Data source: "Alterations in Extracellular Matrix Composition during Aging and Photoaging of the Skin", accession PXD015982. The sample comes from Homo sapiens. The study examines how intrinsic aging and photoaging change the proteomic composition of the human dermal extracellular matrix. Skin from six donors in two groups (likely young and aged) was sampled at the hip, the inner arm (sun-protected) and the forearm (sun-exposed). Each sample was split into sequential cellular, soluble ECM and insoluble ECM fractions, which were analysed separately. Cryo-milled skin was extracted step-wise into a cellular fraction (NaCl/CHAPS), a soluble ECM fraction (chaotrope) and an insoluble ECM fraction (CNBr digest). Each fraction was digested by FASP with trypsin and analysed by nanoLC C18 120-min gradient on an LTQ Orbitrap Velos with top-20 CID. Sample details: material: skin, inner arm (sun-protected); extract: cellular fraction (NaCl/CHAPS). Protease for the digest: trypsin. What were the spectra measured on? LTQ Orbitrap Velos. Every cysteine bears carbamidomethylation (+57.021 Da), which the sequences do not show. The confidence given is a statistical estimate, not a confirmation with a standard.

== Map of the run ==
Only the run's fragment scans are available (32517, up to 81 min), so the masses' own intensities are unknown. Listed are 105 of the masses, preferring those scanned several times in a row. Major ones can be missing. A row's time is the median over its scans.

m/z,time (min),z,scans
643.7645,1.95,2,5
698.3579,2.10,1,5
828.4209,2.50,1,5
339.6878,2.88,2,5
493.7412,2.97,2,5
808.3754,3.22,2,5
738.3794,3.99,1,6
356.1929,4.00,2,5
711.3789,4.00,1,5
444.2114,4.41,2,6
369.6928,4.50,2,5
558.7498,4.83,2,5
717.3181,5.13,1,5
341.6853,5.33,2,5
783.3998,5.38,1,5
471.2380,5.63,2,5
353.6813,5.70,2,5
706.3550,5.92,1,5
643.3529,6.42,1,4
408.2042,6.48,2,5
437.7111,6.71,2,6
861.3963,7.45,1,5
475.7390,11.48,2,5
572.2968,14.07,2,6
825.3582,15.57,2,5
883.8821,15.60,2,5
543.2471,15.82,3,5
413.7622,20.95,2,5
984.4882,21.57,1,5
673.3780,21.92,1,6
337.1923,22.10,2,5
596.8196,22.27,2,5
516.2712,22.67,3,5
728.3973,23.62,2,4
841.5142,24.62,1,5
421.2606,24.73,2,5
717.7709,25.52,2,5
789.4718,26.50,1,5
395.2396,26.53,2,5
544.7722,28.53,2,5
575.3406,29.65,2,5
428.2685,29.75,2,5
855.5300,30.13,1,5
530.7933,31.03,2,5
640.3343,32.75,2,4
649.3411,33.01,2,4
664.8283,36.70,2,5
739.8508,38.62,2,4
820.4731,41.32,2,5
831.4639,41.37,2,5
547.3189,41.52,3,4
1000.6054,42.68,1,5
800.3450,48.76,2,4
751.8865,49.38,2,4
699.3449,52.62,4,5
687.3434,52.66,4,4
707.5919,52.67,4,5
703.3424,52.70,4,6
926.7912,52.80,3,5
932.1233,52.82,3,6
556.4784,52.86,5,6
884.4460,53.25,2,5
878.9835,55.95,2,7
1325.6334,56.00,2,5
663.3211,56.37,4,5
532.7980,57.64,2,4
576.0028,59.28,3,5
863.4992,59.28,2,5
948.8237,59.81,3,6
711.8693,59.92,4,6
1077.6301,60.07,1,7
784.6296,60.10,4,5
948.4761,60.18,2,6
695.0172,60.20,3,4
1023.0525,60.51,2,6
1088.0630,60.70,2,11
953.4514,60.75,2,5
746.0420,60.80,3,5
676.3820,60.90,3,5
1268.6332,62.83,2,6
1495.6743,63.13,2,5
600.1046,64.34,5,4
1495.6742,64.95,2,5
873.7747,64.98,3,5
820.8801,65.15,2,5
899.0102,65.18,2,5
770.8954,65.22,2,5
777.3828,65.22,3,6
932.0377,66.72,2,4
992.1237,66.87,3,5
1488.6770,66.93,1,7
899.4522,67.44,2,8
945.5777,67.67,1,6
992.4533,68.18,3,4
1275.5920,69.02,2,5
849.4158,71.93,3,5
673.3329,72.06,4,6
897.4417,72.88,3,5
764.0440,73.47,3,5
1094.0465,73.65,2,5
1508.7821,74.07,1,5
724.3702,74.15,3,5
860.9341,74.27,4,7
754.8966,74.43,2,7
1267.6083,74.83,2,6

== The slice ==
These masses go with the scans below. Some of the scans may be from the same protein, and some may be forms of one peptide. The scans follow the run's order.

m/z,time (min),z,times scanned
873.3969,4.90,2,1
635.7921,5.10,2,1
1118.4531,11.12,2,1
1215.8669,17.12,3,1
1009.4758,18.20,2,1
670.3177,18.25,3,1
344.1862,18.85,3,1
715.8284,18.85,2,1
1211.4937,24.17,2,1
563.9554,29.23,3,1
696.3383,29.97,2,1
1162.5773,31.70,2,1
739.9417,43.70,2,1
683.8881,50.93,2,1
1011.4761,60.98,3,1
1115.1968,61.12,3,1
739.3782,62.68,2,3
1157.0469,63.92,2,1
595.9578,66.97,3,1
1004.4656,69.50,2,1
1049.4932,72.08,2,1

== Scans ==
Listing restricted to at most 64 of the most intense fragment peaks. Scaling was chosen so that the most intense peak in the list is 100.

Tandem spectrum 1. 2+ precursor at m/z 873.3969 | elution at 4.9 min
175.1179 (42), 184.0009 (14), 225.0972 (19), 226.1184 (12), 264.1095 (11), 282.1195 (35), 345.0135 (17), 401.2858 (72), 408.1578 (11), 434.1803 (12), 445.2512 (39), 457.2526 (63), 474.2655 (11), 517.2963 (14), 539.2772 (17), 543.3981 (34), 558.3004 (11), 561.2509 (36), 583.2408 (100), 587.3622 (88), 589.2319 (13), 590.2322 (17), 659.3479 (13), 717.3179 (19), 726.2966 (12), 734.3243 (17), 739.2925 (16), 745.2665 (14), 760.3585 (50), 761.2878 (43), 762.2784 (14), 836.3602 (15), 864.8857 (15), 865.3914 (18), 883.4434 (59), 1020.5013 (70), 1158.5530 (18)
Match: SGHSGYHHSHTTPQGR (very high)
Marked peaks: y1 at 175.1179, y4 at 457.2526, y5 at 558.3004, y6 at 659.3479, y8 at 883.4434, y9 at 1020.5013, b3 at 282.1195, b6 at 589.2319, b7 at 726.2966, b3-H2O at 264.1095, b5-H2O at 408.1578, precursor-NH3++ at 864.8857, precursor-NH3++ isotope at 865.3914

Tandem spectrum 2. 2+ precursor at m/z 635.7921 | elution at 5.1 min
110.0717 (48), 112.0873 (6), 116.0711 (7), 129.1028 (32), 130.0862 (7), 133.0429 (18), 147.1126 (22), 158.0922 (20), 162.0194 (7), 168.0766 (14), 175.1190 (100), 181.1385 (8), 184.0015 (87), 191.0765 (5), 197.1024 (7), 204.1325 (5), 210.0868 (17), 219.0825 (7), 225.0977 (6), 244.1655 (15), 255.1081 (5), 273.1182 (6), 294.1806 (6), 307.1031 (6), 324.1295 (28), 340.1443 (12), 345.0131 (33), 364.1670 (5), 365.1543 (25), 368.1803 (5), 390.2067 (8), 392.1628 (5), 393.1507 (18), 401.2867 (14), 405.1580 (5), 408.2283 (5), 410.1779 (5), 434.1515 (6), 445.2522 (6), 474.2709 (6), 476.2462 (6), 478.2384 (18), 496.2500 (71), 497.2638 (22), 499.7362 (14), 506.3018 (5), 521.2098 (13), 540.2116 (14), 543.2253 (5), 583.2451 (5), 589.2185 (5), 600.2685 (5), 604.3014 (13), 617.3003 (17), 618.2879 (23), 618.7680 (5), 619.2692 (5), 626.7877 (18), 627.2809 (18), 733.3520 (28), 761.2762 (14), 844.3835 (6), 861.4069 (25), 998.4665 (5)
Match: QGSHQEQSVDR (very high)
Marked peaks: y1 at 175.1190, y4 at 476.2462, y5 at 604.3014, y6 at 733.3520, y7 at 861.4069, y8 at 998.4665, y8++ at 499.7362, b3 at 273.1182, b4 at 410.1779, y7-NH3 at 844.3835, b2-H2O at 168.0766, b3-H2O at 255.1081, b4-NH3 at 393.1507, b5-NH3 at 521.2098, a2 at 158.0922, precursor-H2O++ at 626.7877, precursor-NH3++ at 627.2809, immonium H at 110.0717, immonium R-NH3 at 112.0873

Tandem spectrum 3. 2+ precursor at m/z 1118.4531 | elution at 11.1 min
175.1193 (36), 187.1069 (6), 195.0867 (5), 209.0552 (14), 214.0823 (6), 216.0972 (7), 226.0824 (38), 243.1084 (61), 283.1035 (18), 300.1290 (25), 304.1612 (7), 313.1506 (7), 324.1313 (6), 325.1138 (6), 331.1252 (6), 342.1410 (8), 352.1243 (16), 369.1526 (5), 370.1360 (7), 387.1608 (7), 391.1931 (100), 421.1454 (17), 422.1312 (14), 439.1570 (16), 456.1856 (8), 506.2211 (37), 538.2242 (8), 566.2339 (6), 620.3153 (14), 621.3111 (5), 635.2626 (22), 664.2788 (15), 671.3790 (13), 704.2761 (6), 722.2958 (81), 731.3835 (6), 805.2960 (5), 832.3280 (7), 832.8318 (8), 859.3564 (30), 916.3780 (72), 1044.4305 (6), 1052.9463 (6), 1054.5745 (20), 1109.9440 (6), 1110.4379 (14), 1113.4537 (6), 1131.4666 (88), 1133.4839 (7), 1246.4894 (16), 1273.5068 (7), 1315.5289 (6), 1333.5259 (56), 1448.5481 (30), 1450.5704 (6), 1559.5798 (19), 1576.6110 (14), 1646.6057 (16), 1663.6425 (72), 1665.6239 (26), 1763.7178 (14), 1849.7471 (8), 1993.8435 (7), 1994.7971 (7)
Match: NQGSSVSQDSDSQGHSEDSER (very high)
Marked peaks: y1 at 175.1193, y2 at 304.1612, y3 at 391.1931, y4 at 506.2211, y5 at 635.2626, y6 at 722.2958, y7 at 859.3564, y8 at 916.3780, y9 at 1044.4305, y10 at 1131.4666, y10++ at 566.2339, y11 at 1246.4894, y12 at 1333.5259, y13 at 1448.5481, y14 at 1576.6110, y15 at 1663.6425, y15++ at 832.3280, y17 at 1849.7471, b2 at 243.1084, b3 at 300.1290, b4 at 387.1608, y6-H2O at 704.2761, y10-H2O at 1113.4537, y12-H2O at 1315.5289, y14-NH3 at 1559.5798, y15-NH3 at 1646.6057, b2-NH3 at 226.0824, b3-NH3 at 283.1035, b4-H2O at 369.1526, b4-NH3 at 370.1360, b5-H2O at 456.1856, precursor-NH3++ at 1109.9440, int SV at 187.1069, int GH at 195.0867, int SQ at 216.0972, int SQD at 331.1252, y15++ isotope at 832.8318, precursor-NH3++ isotope at 1110.4379

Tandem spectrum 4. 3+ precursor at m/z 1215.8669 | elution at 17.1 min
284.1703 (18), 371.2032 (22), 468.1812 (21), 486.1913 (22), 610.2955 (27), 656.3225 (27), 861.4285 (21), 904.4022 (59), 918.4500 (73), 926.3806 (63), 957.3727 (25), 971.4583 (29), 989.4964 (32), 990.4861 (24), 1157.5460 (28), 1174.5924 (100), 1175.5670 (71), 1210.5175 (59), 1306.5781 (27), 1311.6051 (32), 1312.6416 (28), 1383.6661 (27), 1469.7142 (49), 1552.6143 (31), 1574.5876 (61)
Match: GSSGSQVTNSEGHSEDSDTQSVSAHGQAGPHQQSHK (high)
Marked peaks: y2 at 284.1703, y3 at 371.2032, y7 at 861.4285, y8 at 918.4500, y9 at 989.4964, y11 at 1174.5924, y12 at 1311.6051, y12++ at 656.3225, y14 at 1469.7142, y25++ at 1306.5781, y5-NH3 at 610.2955, y11-NH3 at 1157.5460, b6-H2O at 486.1913, b13-H2O at 1210.5175

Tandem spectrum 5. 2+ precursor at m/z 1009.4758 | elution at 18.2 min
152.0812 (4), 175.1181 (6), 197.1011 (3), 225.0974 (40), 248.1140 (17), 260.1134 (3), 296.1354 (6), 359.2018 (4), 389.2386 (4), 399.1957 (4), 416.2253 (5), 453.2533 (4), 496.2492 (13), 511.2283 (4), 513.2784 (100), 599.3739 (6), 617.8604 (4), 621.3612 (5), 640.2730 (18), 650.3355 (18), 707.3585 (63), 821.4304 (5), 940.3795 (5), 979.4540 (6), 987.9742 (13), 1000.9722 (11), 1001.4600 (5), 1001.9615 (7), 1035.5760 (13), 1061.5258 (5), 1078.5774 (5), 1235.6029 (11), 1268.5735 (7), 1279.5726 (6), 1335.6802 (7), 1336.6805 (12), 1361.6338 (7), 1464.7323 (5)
Match: HSASQEGQ[+0.9840]DTIRGHPGPSR (low); or HSASQEGQDTIRGHPGPSR with an M+1 precursor (very low)
Marked peaks for the leading candidate: y1 at 175.1181, y3 at 359.2018, y4 at 416.2253, y5 at 513.2784, y6 at 650.3355, y7 at 707.3585, b2 at 225.0974, b3 at 296.1354, b5 at 511.2283, b6 at 640.2730, y4-NH3 at 399.1957, y5-NH3 at 496.2492, y13-NH3 at 1361.6338, a2 at 197.1011, precursor-NH3++ at 1000.9722

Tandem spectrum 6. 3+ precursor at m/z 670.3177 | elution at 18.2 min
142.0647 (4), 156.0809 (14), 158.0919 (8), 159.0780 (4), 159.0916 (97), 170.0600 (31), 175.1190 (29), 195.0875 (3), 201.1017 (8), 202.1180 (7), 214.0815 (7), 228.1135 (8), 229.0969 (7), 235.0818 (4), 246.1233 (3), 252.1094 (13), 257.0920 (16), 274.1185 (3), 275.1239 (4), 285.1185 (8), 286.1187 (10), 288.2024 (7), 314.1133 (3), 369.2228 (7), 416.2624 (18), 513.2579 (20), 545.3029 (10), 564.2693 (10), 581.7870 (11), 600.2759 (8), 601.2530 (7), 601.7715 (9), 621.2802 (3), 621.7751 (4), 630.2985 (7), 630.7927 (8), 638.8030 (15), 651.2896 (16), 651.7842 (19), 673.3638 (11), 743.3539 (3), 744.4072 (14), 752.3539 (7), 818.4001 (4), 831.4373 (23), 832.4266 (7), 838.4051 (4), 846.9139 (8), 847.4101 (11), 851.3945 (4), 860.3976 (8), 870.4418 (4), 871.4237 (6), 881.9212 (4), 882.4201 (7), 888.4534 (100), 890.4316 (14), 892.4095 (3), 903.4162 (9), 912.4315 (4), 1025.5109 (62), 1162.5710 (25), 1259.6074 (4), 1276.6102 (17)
Match: WSGSASRN[+0.9840]HHGSAQEQLR (moderate); or WSGSASRNHHGSAQEQLR with an M+1 precursor (very low)
Marked peaks for the leading candidate: y1 at 175.1190, y2 at 288.2024, y3 at 416.2624, y4 at 545.3029, y5 at 673.3638, y6 at 744.4072, y7 at 831.4373, y8 at 888.4534, y9 at 1025.5109, y9++ at 513.2579, y10 at 1162.5710, y10++ at 581.7870, b2 at 274.1185, y1-NH3 at 158.0919, y8-H2O at 870.4418, y8-NH3 at 871.4237, y11-H2O++ at 630.2985, y11-NH3++ at 630.7927, y13-NH3++ at 752.3539, y17-NH3++ at 903.4162, a2 at 246.1233, int SA at 159.0780, int HG at 195.0875, int HH at 275.1239, immonium W at 159.0916

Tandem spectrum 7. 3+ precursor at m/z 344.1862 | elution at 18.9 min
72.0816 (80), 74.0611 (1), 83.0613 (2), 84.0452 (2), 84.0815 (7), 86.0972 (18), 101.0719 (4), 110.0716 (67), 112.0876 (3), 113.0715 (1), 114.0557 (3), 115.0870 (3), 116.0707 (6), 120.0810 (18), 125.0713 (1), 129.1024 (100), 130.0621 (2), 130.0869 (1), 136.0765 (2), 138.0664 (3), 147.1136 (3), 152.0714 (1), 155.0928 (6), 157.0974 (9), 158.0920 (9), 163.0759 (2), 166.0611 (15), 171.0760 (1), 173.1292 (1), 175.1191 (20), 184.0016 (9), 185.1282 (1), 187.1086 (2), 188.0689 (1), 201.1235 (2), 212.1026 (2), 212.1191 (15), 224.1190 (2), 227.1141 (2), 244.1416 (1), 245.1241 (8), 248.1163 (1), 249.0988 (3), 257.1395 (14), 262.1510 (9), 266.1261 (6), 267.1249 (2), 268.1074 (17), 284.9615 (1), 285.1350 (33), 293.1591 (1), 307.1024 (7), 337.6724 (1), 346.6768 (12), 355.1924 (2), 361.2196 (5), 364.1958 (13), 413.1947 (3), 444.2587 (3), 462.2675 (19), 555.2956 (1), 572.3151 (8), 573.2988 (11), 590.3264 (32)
Match: GVFHQTVSR (very high)
Marked peaks: y1 at 175.1191, y2 at 262.1510, y3 at 361.2196, y4 at 462.2675, y5 at 590.3264, y6++ at 364.1958, b2 at 157.0974, y1-NH3 at 158.0920, y2-H2O at 244.1416, y2-NH3 at 245.1241, y4-H2O at 444.2587, y5-H2O at 572.3151, y5-NH3 at 573.2988, y6-H2O++ at 355.1924, a2 at 129.1024, int TV-CO at 173.1292, int VS at 187.1086, int TV at 201.1235, int FH-CO at 257.1395, int HQ at 266.1261, int FH at 285.1350, int FHQ at 413.1947, immonium V at 72.0816, immonium T at 74.0611, immonium Q-NH3 at 84.0452, immonium Q at 101.0719, immonium H at 110.0716, immonium R-NH3 at 112.0876, immonium F at 120.0810

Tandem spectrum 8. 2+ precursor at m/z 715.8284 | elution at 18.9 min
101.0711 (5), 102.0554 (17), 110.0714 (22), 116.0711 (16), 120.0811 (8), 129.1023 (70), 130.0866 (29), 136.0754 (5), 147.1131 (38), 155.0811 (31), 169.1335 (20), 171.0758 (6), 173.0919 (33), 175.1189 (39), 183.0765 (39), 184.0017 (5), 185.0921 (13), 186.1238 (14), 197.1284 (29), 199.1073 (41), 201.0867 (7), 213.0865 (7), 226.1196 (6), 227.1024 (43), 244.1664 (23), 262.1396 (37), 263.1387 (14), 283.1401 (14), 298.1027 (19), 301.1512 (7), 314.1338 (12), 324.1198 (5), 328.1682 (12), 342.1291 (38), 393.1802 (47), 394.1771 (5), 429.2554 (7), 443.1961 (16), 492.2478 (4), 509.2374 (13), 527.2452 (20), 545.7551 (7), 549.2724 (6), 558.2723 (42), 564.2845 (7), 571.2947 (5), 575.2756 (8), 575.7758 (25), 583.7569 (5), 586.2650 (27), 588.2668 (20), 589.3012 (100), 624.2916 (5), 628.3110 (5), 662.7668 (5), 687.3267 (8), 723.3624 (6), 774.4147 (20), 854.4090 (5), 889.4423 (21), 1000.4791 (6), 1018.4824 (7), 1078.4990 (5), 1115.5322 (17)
Match: EADPEDGKPVMDK (very high)
Marked peaks: y1 at 147.1131, y2 at 262.1396, y3 at 393.1802, y4 at 492.2478, y5 at 589.3012, y7 at 774.4147, y8 at 889.4423, y9 at 1018.4824, y10 at 1115.5322, y10++ at 558.2723, b2 at 201.0867, y1-H2O at 129.1023, y1-NH3 at 130.0866, y5-H2O at 571.2947, y9-H2O at 1000.4791, y10-H2O++ at 549.2724, b2-H2O at 183.0765, b3-H2O at 298.1027, a1 at 102.0554, a2 at 173.0919, int PV-CO at 169.1335, int DP-CO at 185.0921, int GK at 186.1238, int PV at 197.1284, int PE-CO at 199.1073, int DP at 213.0865, int PE at 227.1024, int DGK at 301.1512, int DPE-H2O at 324.1198, int PVM at 328.1682, int DPE at 342.1291, int PVMD at 443.1961, int PEDGK at 527.2452

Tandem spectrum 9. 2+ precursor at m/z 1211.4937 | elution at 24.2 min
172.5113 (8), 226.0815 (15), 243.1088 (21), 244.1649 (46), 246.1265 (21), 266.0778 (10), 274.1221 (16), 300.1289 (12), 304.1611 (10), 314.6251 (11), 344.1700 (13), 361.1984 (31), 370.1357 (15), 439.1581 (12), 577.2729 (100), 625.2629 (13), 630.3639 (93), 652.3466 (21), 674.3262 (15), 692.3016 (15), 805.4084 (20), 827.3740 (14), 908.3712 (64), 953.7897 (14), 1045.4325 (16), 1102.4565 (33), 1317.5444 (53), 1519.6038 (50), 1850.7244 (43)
Against scan 3, this peptide measures about 186.08 Da heavier. The peaks in common include that scan's b2 and b3. Moved by the same mass: that scan's y1 to 361.1984 (y2 here), y3 to 577.2729 (y4 here), y4 to 692.3016 (y5 here), y6 to 908.3712 (y7 here), y7 to 1045.4325 (y8 here).
Match: NQGSSVSQDSDSQGHSEDSERW (high)
Marked peaks: y2 at 361.1984, y4 at 577.2729, y5 at 692.3016, y7 at 908.3712, y8 at 1045.4325, y9 at 1102.4565, y11 at 1317.5444, y13 at 1519.6038, b2 at 243.1088, b3 at 300.1289, y2-NH3 at 344.1700, b2-NH3 at 226.0815, b4-NH3 at 370.1357

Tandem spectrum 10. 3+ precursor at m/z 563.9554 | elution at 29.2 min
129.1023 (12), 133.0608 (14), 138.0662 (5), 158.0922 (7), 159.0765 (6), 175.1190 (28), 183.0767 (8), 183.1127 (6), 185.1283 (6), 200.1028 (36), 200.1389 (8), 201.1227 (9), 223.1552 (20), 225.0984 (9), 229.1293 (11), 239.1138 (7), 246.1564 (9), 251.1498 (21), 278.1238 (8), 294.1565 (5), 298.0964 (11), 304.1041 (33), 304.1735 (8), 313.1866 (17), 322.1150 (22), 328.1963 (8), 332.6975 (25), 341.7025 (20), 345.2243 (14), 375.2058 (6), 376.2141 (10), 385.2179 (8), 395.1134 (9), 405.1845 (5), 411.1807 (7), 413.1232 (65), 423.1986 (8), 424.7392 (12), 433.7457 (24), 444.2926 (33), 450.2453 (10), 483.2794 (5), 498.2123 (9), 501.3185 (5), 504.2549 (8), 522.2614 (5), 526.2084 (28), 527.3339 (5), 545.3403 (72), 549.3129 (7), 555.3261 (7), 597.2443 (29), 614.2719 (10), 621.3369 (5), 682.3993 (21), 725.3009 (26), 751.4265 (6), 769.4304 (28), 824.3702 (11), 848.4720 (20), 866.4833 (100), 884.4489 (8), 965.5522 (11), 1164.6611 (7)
Match: DCHLAQVPSHTVVAR (very high)
Marked peaks: y1 at 175.1190, y2 at 246.1564, y3 at 345.2243, y4 at 444.2926, y5 at 545.3403, y6 at 682.3993, y6++ at 341.7025, y7 at 769.4304, y7++ at 385.2179, y8 at 866.4833, y8++ at 433.7457, y9 at 965.5522, y9++ at 483.2794, b3 at 413.1232, b4 at 526.2084, b5 at 597.2443, b6 at 725.3009, b7 at 824.3702, y1-NH3 at 158.0922, y2-NH3 at 229.1293, y3-NH3 at 328.1963, y5-H2O at 527.3339, y6-H2O++ at 332.6975, y7-H2O at 751.4265, y7-H2O++ at 376.2141, y8-H2O at 848.4720, y8-H2O++ at 424.7392, b3-H2O at 395.1134, a4 at 498.2123, int TV-H2O at 183.1127, int LA at 185.1283, int AQ at 200.1028, int TV at 201.1227, int HL-CO at 223.1552, int SH at 225.0984, int HT at 239.1138, int HL at 251.1498, int CH at 298.0964, int LAQ at 313.1866, int CHL at 411.1807, int PSHT at 423.1986, int HLAQ at 450.2453, int PSHTVV at 621.3369

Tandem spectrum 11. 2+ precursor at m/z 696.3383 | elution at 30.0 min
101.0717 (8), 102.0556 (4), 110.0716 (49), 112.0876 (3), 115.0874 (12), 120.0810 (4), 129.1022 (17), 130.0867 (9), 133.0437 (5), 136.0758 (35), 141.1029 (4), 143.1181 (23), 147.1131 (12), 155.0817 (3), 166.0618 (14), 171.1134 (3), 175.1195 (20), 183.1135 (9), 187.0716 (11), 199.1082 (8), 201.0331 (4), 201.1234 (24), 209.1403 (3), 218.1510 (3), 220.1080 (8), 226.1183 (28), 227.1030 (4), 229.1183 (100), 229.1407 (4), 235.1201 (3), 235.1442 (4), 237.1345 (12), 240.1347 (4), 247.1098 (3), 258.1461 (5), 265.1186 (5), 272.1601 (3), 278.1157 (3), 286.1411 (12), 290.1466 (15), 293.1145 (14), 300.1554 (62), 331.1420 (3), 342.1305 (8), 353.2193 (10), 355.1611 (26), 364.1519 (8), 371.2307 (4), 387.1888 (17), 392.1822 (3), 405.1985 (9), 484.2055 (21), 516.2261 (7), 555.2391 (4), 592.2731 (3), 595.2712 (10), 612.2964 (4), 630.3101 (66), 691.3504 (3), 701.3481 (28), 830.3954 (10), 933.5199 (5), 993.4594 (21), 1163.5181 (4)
Match: IDAVYEAPQEEK (very high)
Marked peaks: y1 at 147.1131, y3 at 405.1985, y5 at 630.3101, y6 at 701.3481, y7 at 830.3954, y8 at 993.4594, b2 at 229.1183, b3 at 300.1554, y1-H2O at 129.1022, y1-NH3 at 130.0867, y2-H2O at 258.1461, y3-H2O at 387.1888, y4-NH3 at 516.2261, y5-H2O at 612.2964, a2 at 201.1234, a3 at 272.1601, int AV-CO at 143.1181, int AV at 171.1134, int DA at 187.0716, int PQ at 226.1183, int YE-CO at 265.1186, int DAV at 286.1411, int YE at 293.1145, int PQE at 355.1611, int YEA at 364.1519, int VYE at 392.1822, int PQEE at 484.2055, immonium Q at 101.0717, immonium E at 102.0556, immonium Y at 136.0758

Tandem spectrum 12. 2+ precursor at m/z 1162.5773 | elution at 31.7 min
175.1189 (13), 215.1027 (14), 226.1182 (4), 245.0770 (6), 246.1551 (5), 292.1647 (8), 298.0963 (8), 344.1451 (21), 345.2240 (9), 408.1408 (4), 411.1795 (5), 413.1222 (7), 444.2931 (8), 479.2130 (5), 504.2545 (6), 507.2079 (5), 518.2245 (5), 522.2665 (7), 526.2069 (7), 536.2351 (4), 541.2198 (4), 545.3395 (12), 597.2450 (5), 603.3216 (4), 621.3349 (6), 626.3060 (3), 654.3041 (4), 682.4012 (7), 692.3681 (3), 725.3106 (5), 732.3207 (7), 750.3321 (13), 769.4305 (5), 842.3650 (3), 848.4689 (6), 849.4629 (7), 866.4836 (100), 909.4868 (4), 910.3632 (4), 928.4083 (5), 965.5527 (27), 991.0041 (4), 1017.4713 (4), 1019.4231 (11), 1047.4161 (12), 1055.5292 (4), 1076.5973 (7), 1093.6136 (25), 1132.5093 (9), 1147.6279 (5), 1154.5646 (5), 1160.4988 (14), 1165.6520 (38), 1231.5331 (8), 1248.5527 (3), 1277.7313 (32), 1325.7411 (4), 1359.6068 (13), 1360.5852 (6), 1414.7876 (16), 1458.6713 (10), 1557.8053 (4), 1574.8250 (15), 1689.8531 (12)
Against scan 10, this peptide measures about 634.30 Da heavier. Recurring here: that scan's y2, y3, y4, y5, y6, y7, y8 and y9. Moved by the same mass: scan 10's b3 to 1047.4161 (b8 here), b4 to 1160.4988 (b9 here), b5 to 1231.5331 (b10 here), b6 to 1359.6068 (b11 here), b7 to 1458.6713 (b12 here).
Match: VDEYKDCHLAQVPSHTVVAR (very high)
Marked peaks: y1 at 175.1189, y2 at 246.1551, y3 at 345.2240, y4 at 444.2931, y5 at 545.3395, y6 at 682.4012, y7 at 769.4305, y8 at 866.4836, y9 at 965.5527, y10 at 1093.6136, y12 at 1277.7313, y13 at 1414.7876, y14 at 1574.8250, y15 at 1689.8531, y16++ at 909.4868, y17++ at 991.0041, y18++ at 1055.5292, b2 at 215.1027, b3 at 344.1451, b4 at 507.2079, b6 at 750.3321, b7 at 910.3632, b8 at 1047.4161, b9 at 1160.4988, b10 at 1231.5331, b11 at 1359.6068, b12 at 1458.6713, y8-H2O at 848.4689, y8-NH3 at 849.4629, y10-NH3 at 1076.5973, y11-NH3 at 1147.6279, y14-NH3 at 1557.8053, b6-H2O at 732.3207, a4 at 479.2130, a8 at 1019.4231, a9 at 1132.5093, int DE at 245.0770, int YK at 292.1647, int CH at 298.0963, int DEY at 408.1408, int CHL at 411.1795, int DCH at 413.1222, int PSHTV at 522.2665, int DCHL at 526.2069, int DEYK at 536.2351, int KDCH at 541.2198, int PSHTVV at 621.3349

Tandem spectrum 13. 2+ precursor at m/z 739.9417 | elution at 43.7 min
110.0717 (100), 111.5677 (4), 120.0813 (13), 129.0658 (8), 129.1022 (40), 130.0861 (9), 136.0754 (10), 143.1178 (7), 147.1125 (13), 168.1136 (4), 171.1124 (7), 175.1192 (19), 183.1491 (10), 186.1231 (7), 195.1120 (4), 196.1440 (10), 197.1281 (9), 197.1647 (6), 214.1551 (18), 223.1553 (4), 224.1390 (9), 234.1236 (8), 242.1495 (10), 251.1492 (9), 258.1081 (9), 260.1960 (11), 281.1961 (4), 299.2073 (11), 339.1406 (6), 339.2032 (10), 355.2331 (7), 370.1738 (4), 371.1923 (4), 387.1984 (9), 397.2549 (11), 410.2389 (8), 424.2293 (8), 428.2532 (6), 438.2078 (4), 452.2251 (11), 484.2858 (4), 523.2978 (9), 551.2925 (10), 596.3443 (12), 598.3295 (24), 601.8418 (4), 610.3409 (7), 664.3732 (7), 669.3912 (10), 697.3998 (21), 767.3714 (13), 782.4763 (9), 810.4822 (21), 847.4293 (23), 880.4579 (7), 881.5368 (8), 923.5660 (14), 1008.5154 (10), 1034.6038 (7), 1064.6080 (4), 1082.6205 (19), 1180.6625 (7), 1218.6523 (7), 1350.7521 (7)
Match: KGLEQLLVGGSHLK (very high)
Marked peaks: y1 at 147.1125, y2 at 260.1960, y3 at 397.2549, y4 at 484.2858, y6 at 598.3295, y7 at 697.3998, y8 at 810.4822, y9 at 923.5660, y11 at 1180.6625, b2 at 186.1231, b3 at 299.2073, b4 at 428.2532, b6 at 669.3912, b7 at 782.4763, b8 at 881.5368, b11 at 1082.6205, b12++ at 610.3409, y1-H2O at 129.1022, y1-NH3 at 130.0861, y5-H2O at 523.2978, y10-NH3 at 1034.6038, b2-H2O at 168.1136, b3-H2O at 281.1961, b4-H2O at 410.2389, b11-H2O at 1064.6080, int GL-CO at 143.1178, int GL at 171.1124, int QL-CO at 214.1551, int HL-CO at 223.1553, int QL at 242.1495, int HL at 251.1492, int EQ at 258.1081, int GGSH at 339.1406, int QLL at 355.2331, int LEQ at 371.1923, immonium H at 110.0717

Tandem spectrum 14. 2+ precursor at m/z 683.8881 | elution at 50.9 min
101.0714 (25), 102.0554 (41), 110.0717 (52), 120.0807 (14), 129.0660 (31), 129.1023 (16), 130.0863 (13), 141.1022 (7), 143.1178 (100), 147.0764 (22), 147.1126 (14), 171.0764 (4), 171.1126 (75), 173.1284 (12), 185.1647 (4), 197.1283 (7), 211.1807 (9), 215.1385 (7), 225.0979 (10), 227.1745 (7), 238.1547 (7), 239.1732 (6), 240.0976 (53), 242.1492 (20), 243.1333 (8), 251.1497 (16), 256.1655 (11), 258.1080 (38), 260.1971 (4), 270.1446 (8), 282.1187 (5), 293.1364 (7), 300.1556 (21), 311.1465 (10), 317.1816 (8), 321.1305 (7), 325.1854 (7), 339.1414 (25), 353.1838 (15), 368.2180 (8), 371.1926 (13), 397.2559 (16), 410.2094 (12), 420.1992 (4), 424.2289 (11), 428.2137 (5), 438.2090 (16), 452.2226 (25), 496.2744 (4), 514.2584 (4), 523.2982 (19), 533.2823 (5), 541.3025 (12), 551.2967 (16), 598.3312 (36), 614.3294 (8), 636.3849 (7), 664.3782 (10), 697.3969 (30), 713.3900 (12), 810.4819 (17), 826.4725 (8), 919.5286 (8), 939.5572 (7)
Match: no confident match

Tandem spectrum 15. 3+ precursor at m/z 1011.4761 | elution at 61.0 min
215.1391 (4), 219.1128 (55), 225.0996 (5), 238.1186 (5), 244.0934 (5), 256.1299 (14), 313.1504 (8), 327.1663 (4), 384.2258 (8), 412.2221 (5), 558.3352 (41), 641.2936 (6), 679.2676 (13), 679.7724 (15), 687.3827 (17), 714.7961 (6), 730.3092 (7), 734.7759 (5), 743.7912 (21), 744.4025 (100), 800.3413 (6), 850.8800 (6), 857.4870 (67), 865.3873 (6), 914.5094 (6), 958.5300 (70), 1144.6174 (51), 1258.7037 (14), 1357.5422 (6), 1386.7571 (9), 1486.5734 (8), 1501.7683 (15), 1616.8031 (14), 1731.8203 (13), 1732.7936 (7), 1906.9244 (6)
Match: AFAPGTGVGGDSHFDDDELWTLGEGQVVR (high)
Marked peaks: y5 at 558.3352, y6 at 687.3827, y7 at 744.4025, y8 at 857.4870, y9 at 958.5300, y10 at 1144.6174, y12 at 1386.7571, y13 at 1501.7683, y14 at 1616.8031, y15 at 1731.8203, b2 at 219.1128, int TL at 215.1391, int SH at 225.0996, int PGT-H2O at 238.1186, int GEG at 244.0934, int PGT at 256.1299, int PGTG at 313.1504, int APGT at 327.1663, int GQVV at 384.2258, int PGTGV at 412.2221

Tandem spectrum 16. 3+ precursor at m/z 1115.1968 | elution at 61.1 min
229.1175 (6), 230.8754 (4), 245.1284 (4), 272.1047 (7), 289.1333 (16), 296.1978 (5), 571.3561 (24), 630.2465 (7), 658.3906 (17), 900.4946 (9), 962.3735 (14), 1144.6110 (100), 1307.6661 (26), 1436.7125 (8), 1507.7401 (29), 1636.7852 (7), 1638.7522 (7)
Match: CKPEDTACMTTLVTVEAEYPFNQSPVVTR (high)
Marked peaks: y5 at 571.3561, y6 at 658.3906, y8 at 900.4946, y10 at 1144.6110, y11 at 1307.6661, y12 at 1436.7125, y13 at 1507.7401, y14 at 1636.7852, b2 at 289.1333, b5 at 630.2465, b8 at 962.3735, b2-NH3 at 272.1047, int VE at 229.1175, int PF at 245.1284, int PVV at 296.1978

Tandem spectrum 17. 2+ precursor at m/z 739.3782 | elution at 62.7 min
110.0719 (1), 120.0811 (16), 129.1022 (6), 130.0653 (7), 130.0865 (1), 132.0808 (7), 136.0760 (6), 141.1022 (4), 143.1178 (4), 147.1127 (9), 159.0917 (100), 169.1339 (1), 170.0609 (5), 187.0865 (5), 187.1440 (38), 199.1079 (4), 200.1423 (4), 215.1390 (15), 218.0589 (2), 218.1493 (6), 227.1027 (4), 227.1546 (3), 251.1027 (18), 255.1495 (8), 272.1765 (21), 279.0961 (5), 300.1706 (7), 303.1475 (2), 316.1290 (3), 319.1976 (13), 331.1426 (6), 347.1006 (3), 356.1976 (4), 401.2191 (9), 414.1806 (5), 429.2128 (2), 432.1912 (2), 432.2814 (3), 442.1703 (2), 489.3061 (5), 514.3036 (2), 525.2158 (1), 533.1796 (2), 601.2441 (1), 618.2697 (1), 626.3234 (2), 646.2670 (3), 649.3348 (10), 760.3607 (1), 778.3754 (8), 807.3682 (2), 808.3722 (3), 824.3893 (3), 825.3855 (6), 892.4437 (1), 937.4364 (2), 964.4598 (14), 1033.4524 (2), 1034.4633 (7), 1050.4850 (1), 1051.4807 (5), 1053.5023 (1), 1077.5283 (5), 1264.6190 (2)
Match: TLWIWECGITAK (very high)
Marked peaks: y1 at 147.1127, y2 at 218.1493, y3 at 319.1976, y4 at 432.2814, y5 at 489.3061, y6 at 649.3348, y7 at 778.3754, y8 at 964.4598, y9 at 1077.5283, b2 at 215.1390, b3 at 401.2191, b4 at 514.3036, y1-H2O at 129.1022, y1-NH3 at 130.0865, y7-H2O at 760.3607, a2 at 187.1440, int CG at 218.0589, int LW-CO at 272.1765, int LW at 300.1706, int WE at 316.1290, int CGI at 331.1426, int ECG at 347.1006, int IWE at 429.2128, int CGIT at 432.1912, int WECG at 533.1796, immonium W at 159.0917

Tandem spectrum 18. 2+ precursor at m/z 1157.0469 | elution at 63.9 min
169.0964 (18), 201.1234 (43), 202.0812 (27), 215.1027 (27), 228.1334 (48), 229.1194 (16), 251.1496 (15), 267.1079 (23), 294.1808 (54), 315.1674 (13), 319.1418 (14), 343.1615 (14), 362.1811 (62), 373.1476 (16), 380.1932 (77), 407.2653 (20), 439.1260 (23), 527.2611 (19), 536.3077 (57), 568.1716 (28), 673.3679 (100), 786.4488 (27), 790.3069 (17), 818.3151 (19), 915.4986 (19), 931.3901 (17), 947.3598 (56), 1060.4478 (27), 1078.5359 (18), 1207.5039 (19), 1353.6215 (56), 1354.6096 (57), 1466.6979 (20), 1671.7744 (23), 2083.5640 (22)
Match: VDLNSNGFICDYELHELFK (very high)
Marked peaks: y2 at 294.1808, y3 at 407.2653, y4 at 536.3077, y5 at 673.3679, y6 at 786.4488, y7 at 915.4986, y10 at 1353.6215, y11 at 1466.6979, b2 at 215.1027, int LNS at 315.1674, int NGF at 319.1418, int DLN at 343.1615, int ELH-H2O at 362.1811, int NSNG at 373.1476, int ELH at 380.1932, int CDY at 439.1260, int HELF at 527.2611, int CDYE at 568.1716

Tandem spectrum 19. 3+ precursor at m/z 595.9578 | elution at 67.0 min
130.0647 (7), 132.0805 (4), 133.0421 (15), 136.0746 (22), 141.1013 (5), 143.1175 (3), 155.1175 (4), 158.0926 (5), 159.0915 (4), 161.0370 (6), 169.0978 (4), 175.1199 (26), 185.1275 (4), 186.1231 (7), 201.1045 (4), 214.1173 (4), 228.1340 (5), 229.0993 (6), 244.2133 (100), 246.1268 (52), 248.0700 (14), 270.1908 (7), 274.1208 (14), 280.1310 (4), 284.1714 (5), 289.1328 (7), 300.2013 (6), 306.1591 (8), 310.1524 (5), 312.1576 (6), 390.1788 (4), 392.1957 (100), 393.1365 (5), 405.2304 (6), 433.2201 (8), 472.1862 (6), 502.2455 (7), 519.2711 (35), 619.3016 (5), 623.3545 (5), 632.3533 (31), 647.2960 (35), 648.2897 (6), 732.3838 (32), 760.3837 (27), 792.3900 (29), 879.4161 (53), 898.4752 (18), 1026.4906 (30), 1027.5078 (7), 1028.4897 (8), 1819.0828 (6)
Match: no peptide assigned

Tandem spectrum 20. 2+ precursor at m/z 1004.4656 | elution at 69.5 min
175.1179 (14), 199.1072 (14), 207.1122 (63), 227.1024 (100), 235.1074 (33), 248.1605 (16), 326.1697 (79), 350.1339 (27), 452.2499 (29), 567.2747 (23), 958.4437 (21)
Match: YADDPEVLFYLDDFGTK (high)
Marked peaks: y2 at 248.1605, y4 at 452.2499, y5 at 567.2747, y8 at 958.4437, b2 at 235.1074, b3 at 350.1339, a2 at 207.1122, int PE-CO at 199.1072, int PE at 227.1024, int PEV at 326.1697

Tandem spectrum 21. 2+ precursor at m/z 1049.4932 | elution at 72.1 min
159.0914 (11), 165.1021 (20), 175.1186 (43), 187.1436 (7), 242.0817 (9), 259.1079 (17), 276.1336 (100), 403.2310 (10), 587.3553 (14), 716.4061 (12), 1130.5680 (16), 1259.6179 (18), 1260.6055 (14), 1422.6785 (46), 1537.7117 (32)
Match: FQVWDYEEGEVEALLDR (very high)
Marked peaks: y1 at 175.1186, y3 at 403.2310, y5 at 587.3553, y6 at 716.4061, y10 at 1130.5680, y11 at 1259.6179, y12 at 1422.6785, y13 at 1537.7117, b2 at 276.1336, b2-NH3 at 259.1079, immonium W at 159.0914

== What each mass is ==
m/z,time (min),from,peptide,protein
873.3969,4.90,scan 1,SGHSGYHHSHTTPQGR,FLG
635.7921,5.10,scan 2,QGSHQEQSVDR,FLG
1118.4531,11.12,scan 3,NQGSSVSQDSDSQGHSEDSER,FLG
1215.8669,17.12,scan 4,GSSGSQVTNSEGHSEDSDTQSVSAHGQAGPHQQSHK,FLG
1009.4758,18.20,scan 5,HSASQEGQ[+0.9840]DTIRGHPGPSR (uncertain),FLG
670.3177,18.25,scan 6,WSGSASRN[+0.9840]HHGSAQEQLR (uncertain),FLG
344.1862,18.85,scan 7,GVFHQTVSR,COL6A1
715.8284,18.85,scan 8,EADPEDGKPVMDK,CAST
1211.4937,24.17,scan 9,NQGSSVSQDSDSQGHSEDSERW,FLG
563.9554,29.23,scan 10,DCHLAQVPSHTVVAR,TF
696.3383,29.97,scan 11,IDAVYEAPQEEK,MMP2
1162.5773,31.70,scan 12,VDEYKDCHLAQVPSHTVVAR,TF
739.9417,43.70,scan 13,KGLEQLLVGGSHLK,COL6A1
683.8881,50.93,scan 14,unlabelled,-
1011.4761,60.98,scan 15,AFAPGTGVGGDSHFDDDELWTLGEGQVVR,MMP2
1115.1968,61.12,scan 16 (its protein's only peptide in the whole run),CKPEDTACMTTLVTVEAEYPFNQSPVVTR,SLURP1 (rests on one peptide)
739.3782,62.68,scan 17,TLWIWECGITAK,RNH1
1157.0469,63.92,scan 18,VDLNSNGFICDYELHELFK,PLS3
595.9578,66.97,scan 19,unlabelled,-
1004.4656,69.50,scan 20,YADDPEVLFYLDDFGTK,COL6A6
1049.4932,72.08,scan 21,FQVWDYEEGEVEALLDR,DNPH1

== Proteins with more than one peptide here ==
- Scans 1, 2, 3, 4, 5, 6 and 9: 7 peptides of Filaggrin (FLG, P20930). These scans cover residues 616-637, 1389-1424, 1512-1527, 2128-2146, 2150-2160 and 2583-2600 of its 4061 residues.
- Scans 7 and 13: 2 peptides of Collagen alpha-1(VI) chain (COL6A1, P12109). These scans cover residues 135-148 and 1015-1023 of its 1028 residues.
- Scans 10 and 12: 2 peptides of Serotransferrin (TF, P02787). These scans cover residues 254-273 of its 698 residues.
- Scans 11 and 15: 2 peptides of 72 kDa type IV collagenase (MMP2, P08253). These scans cover residues 194-222 and 520-531 of its 660 residues.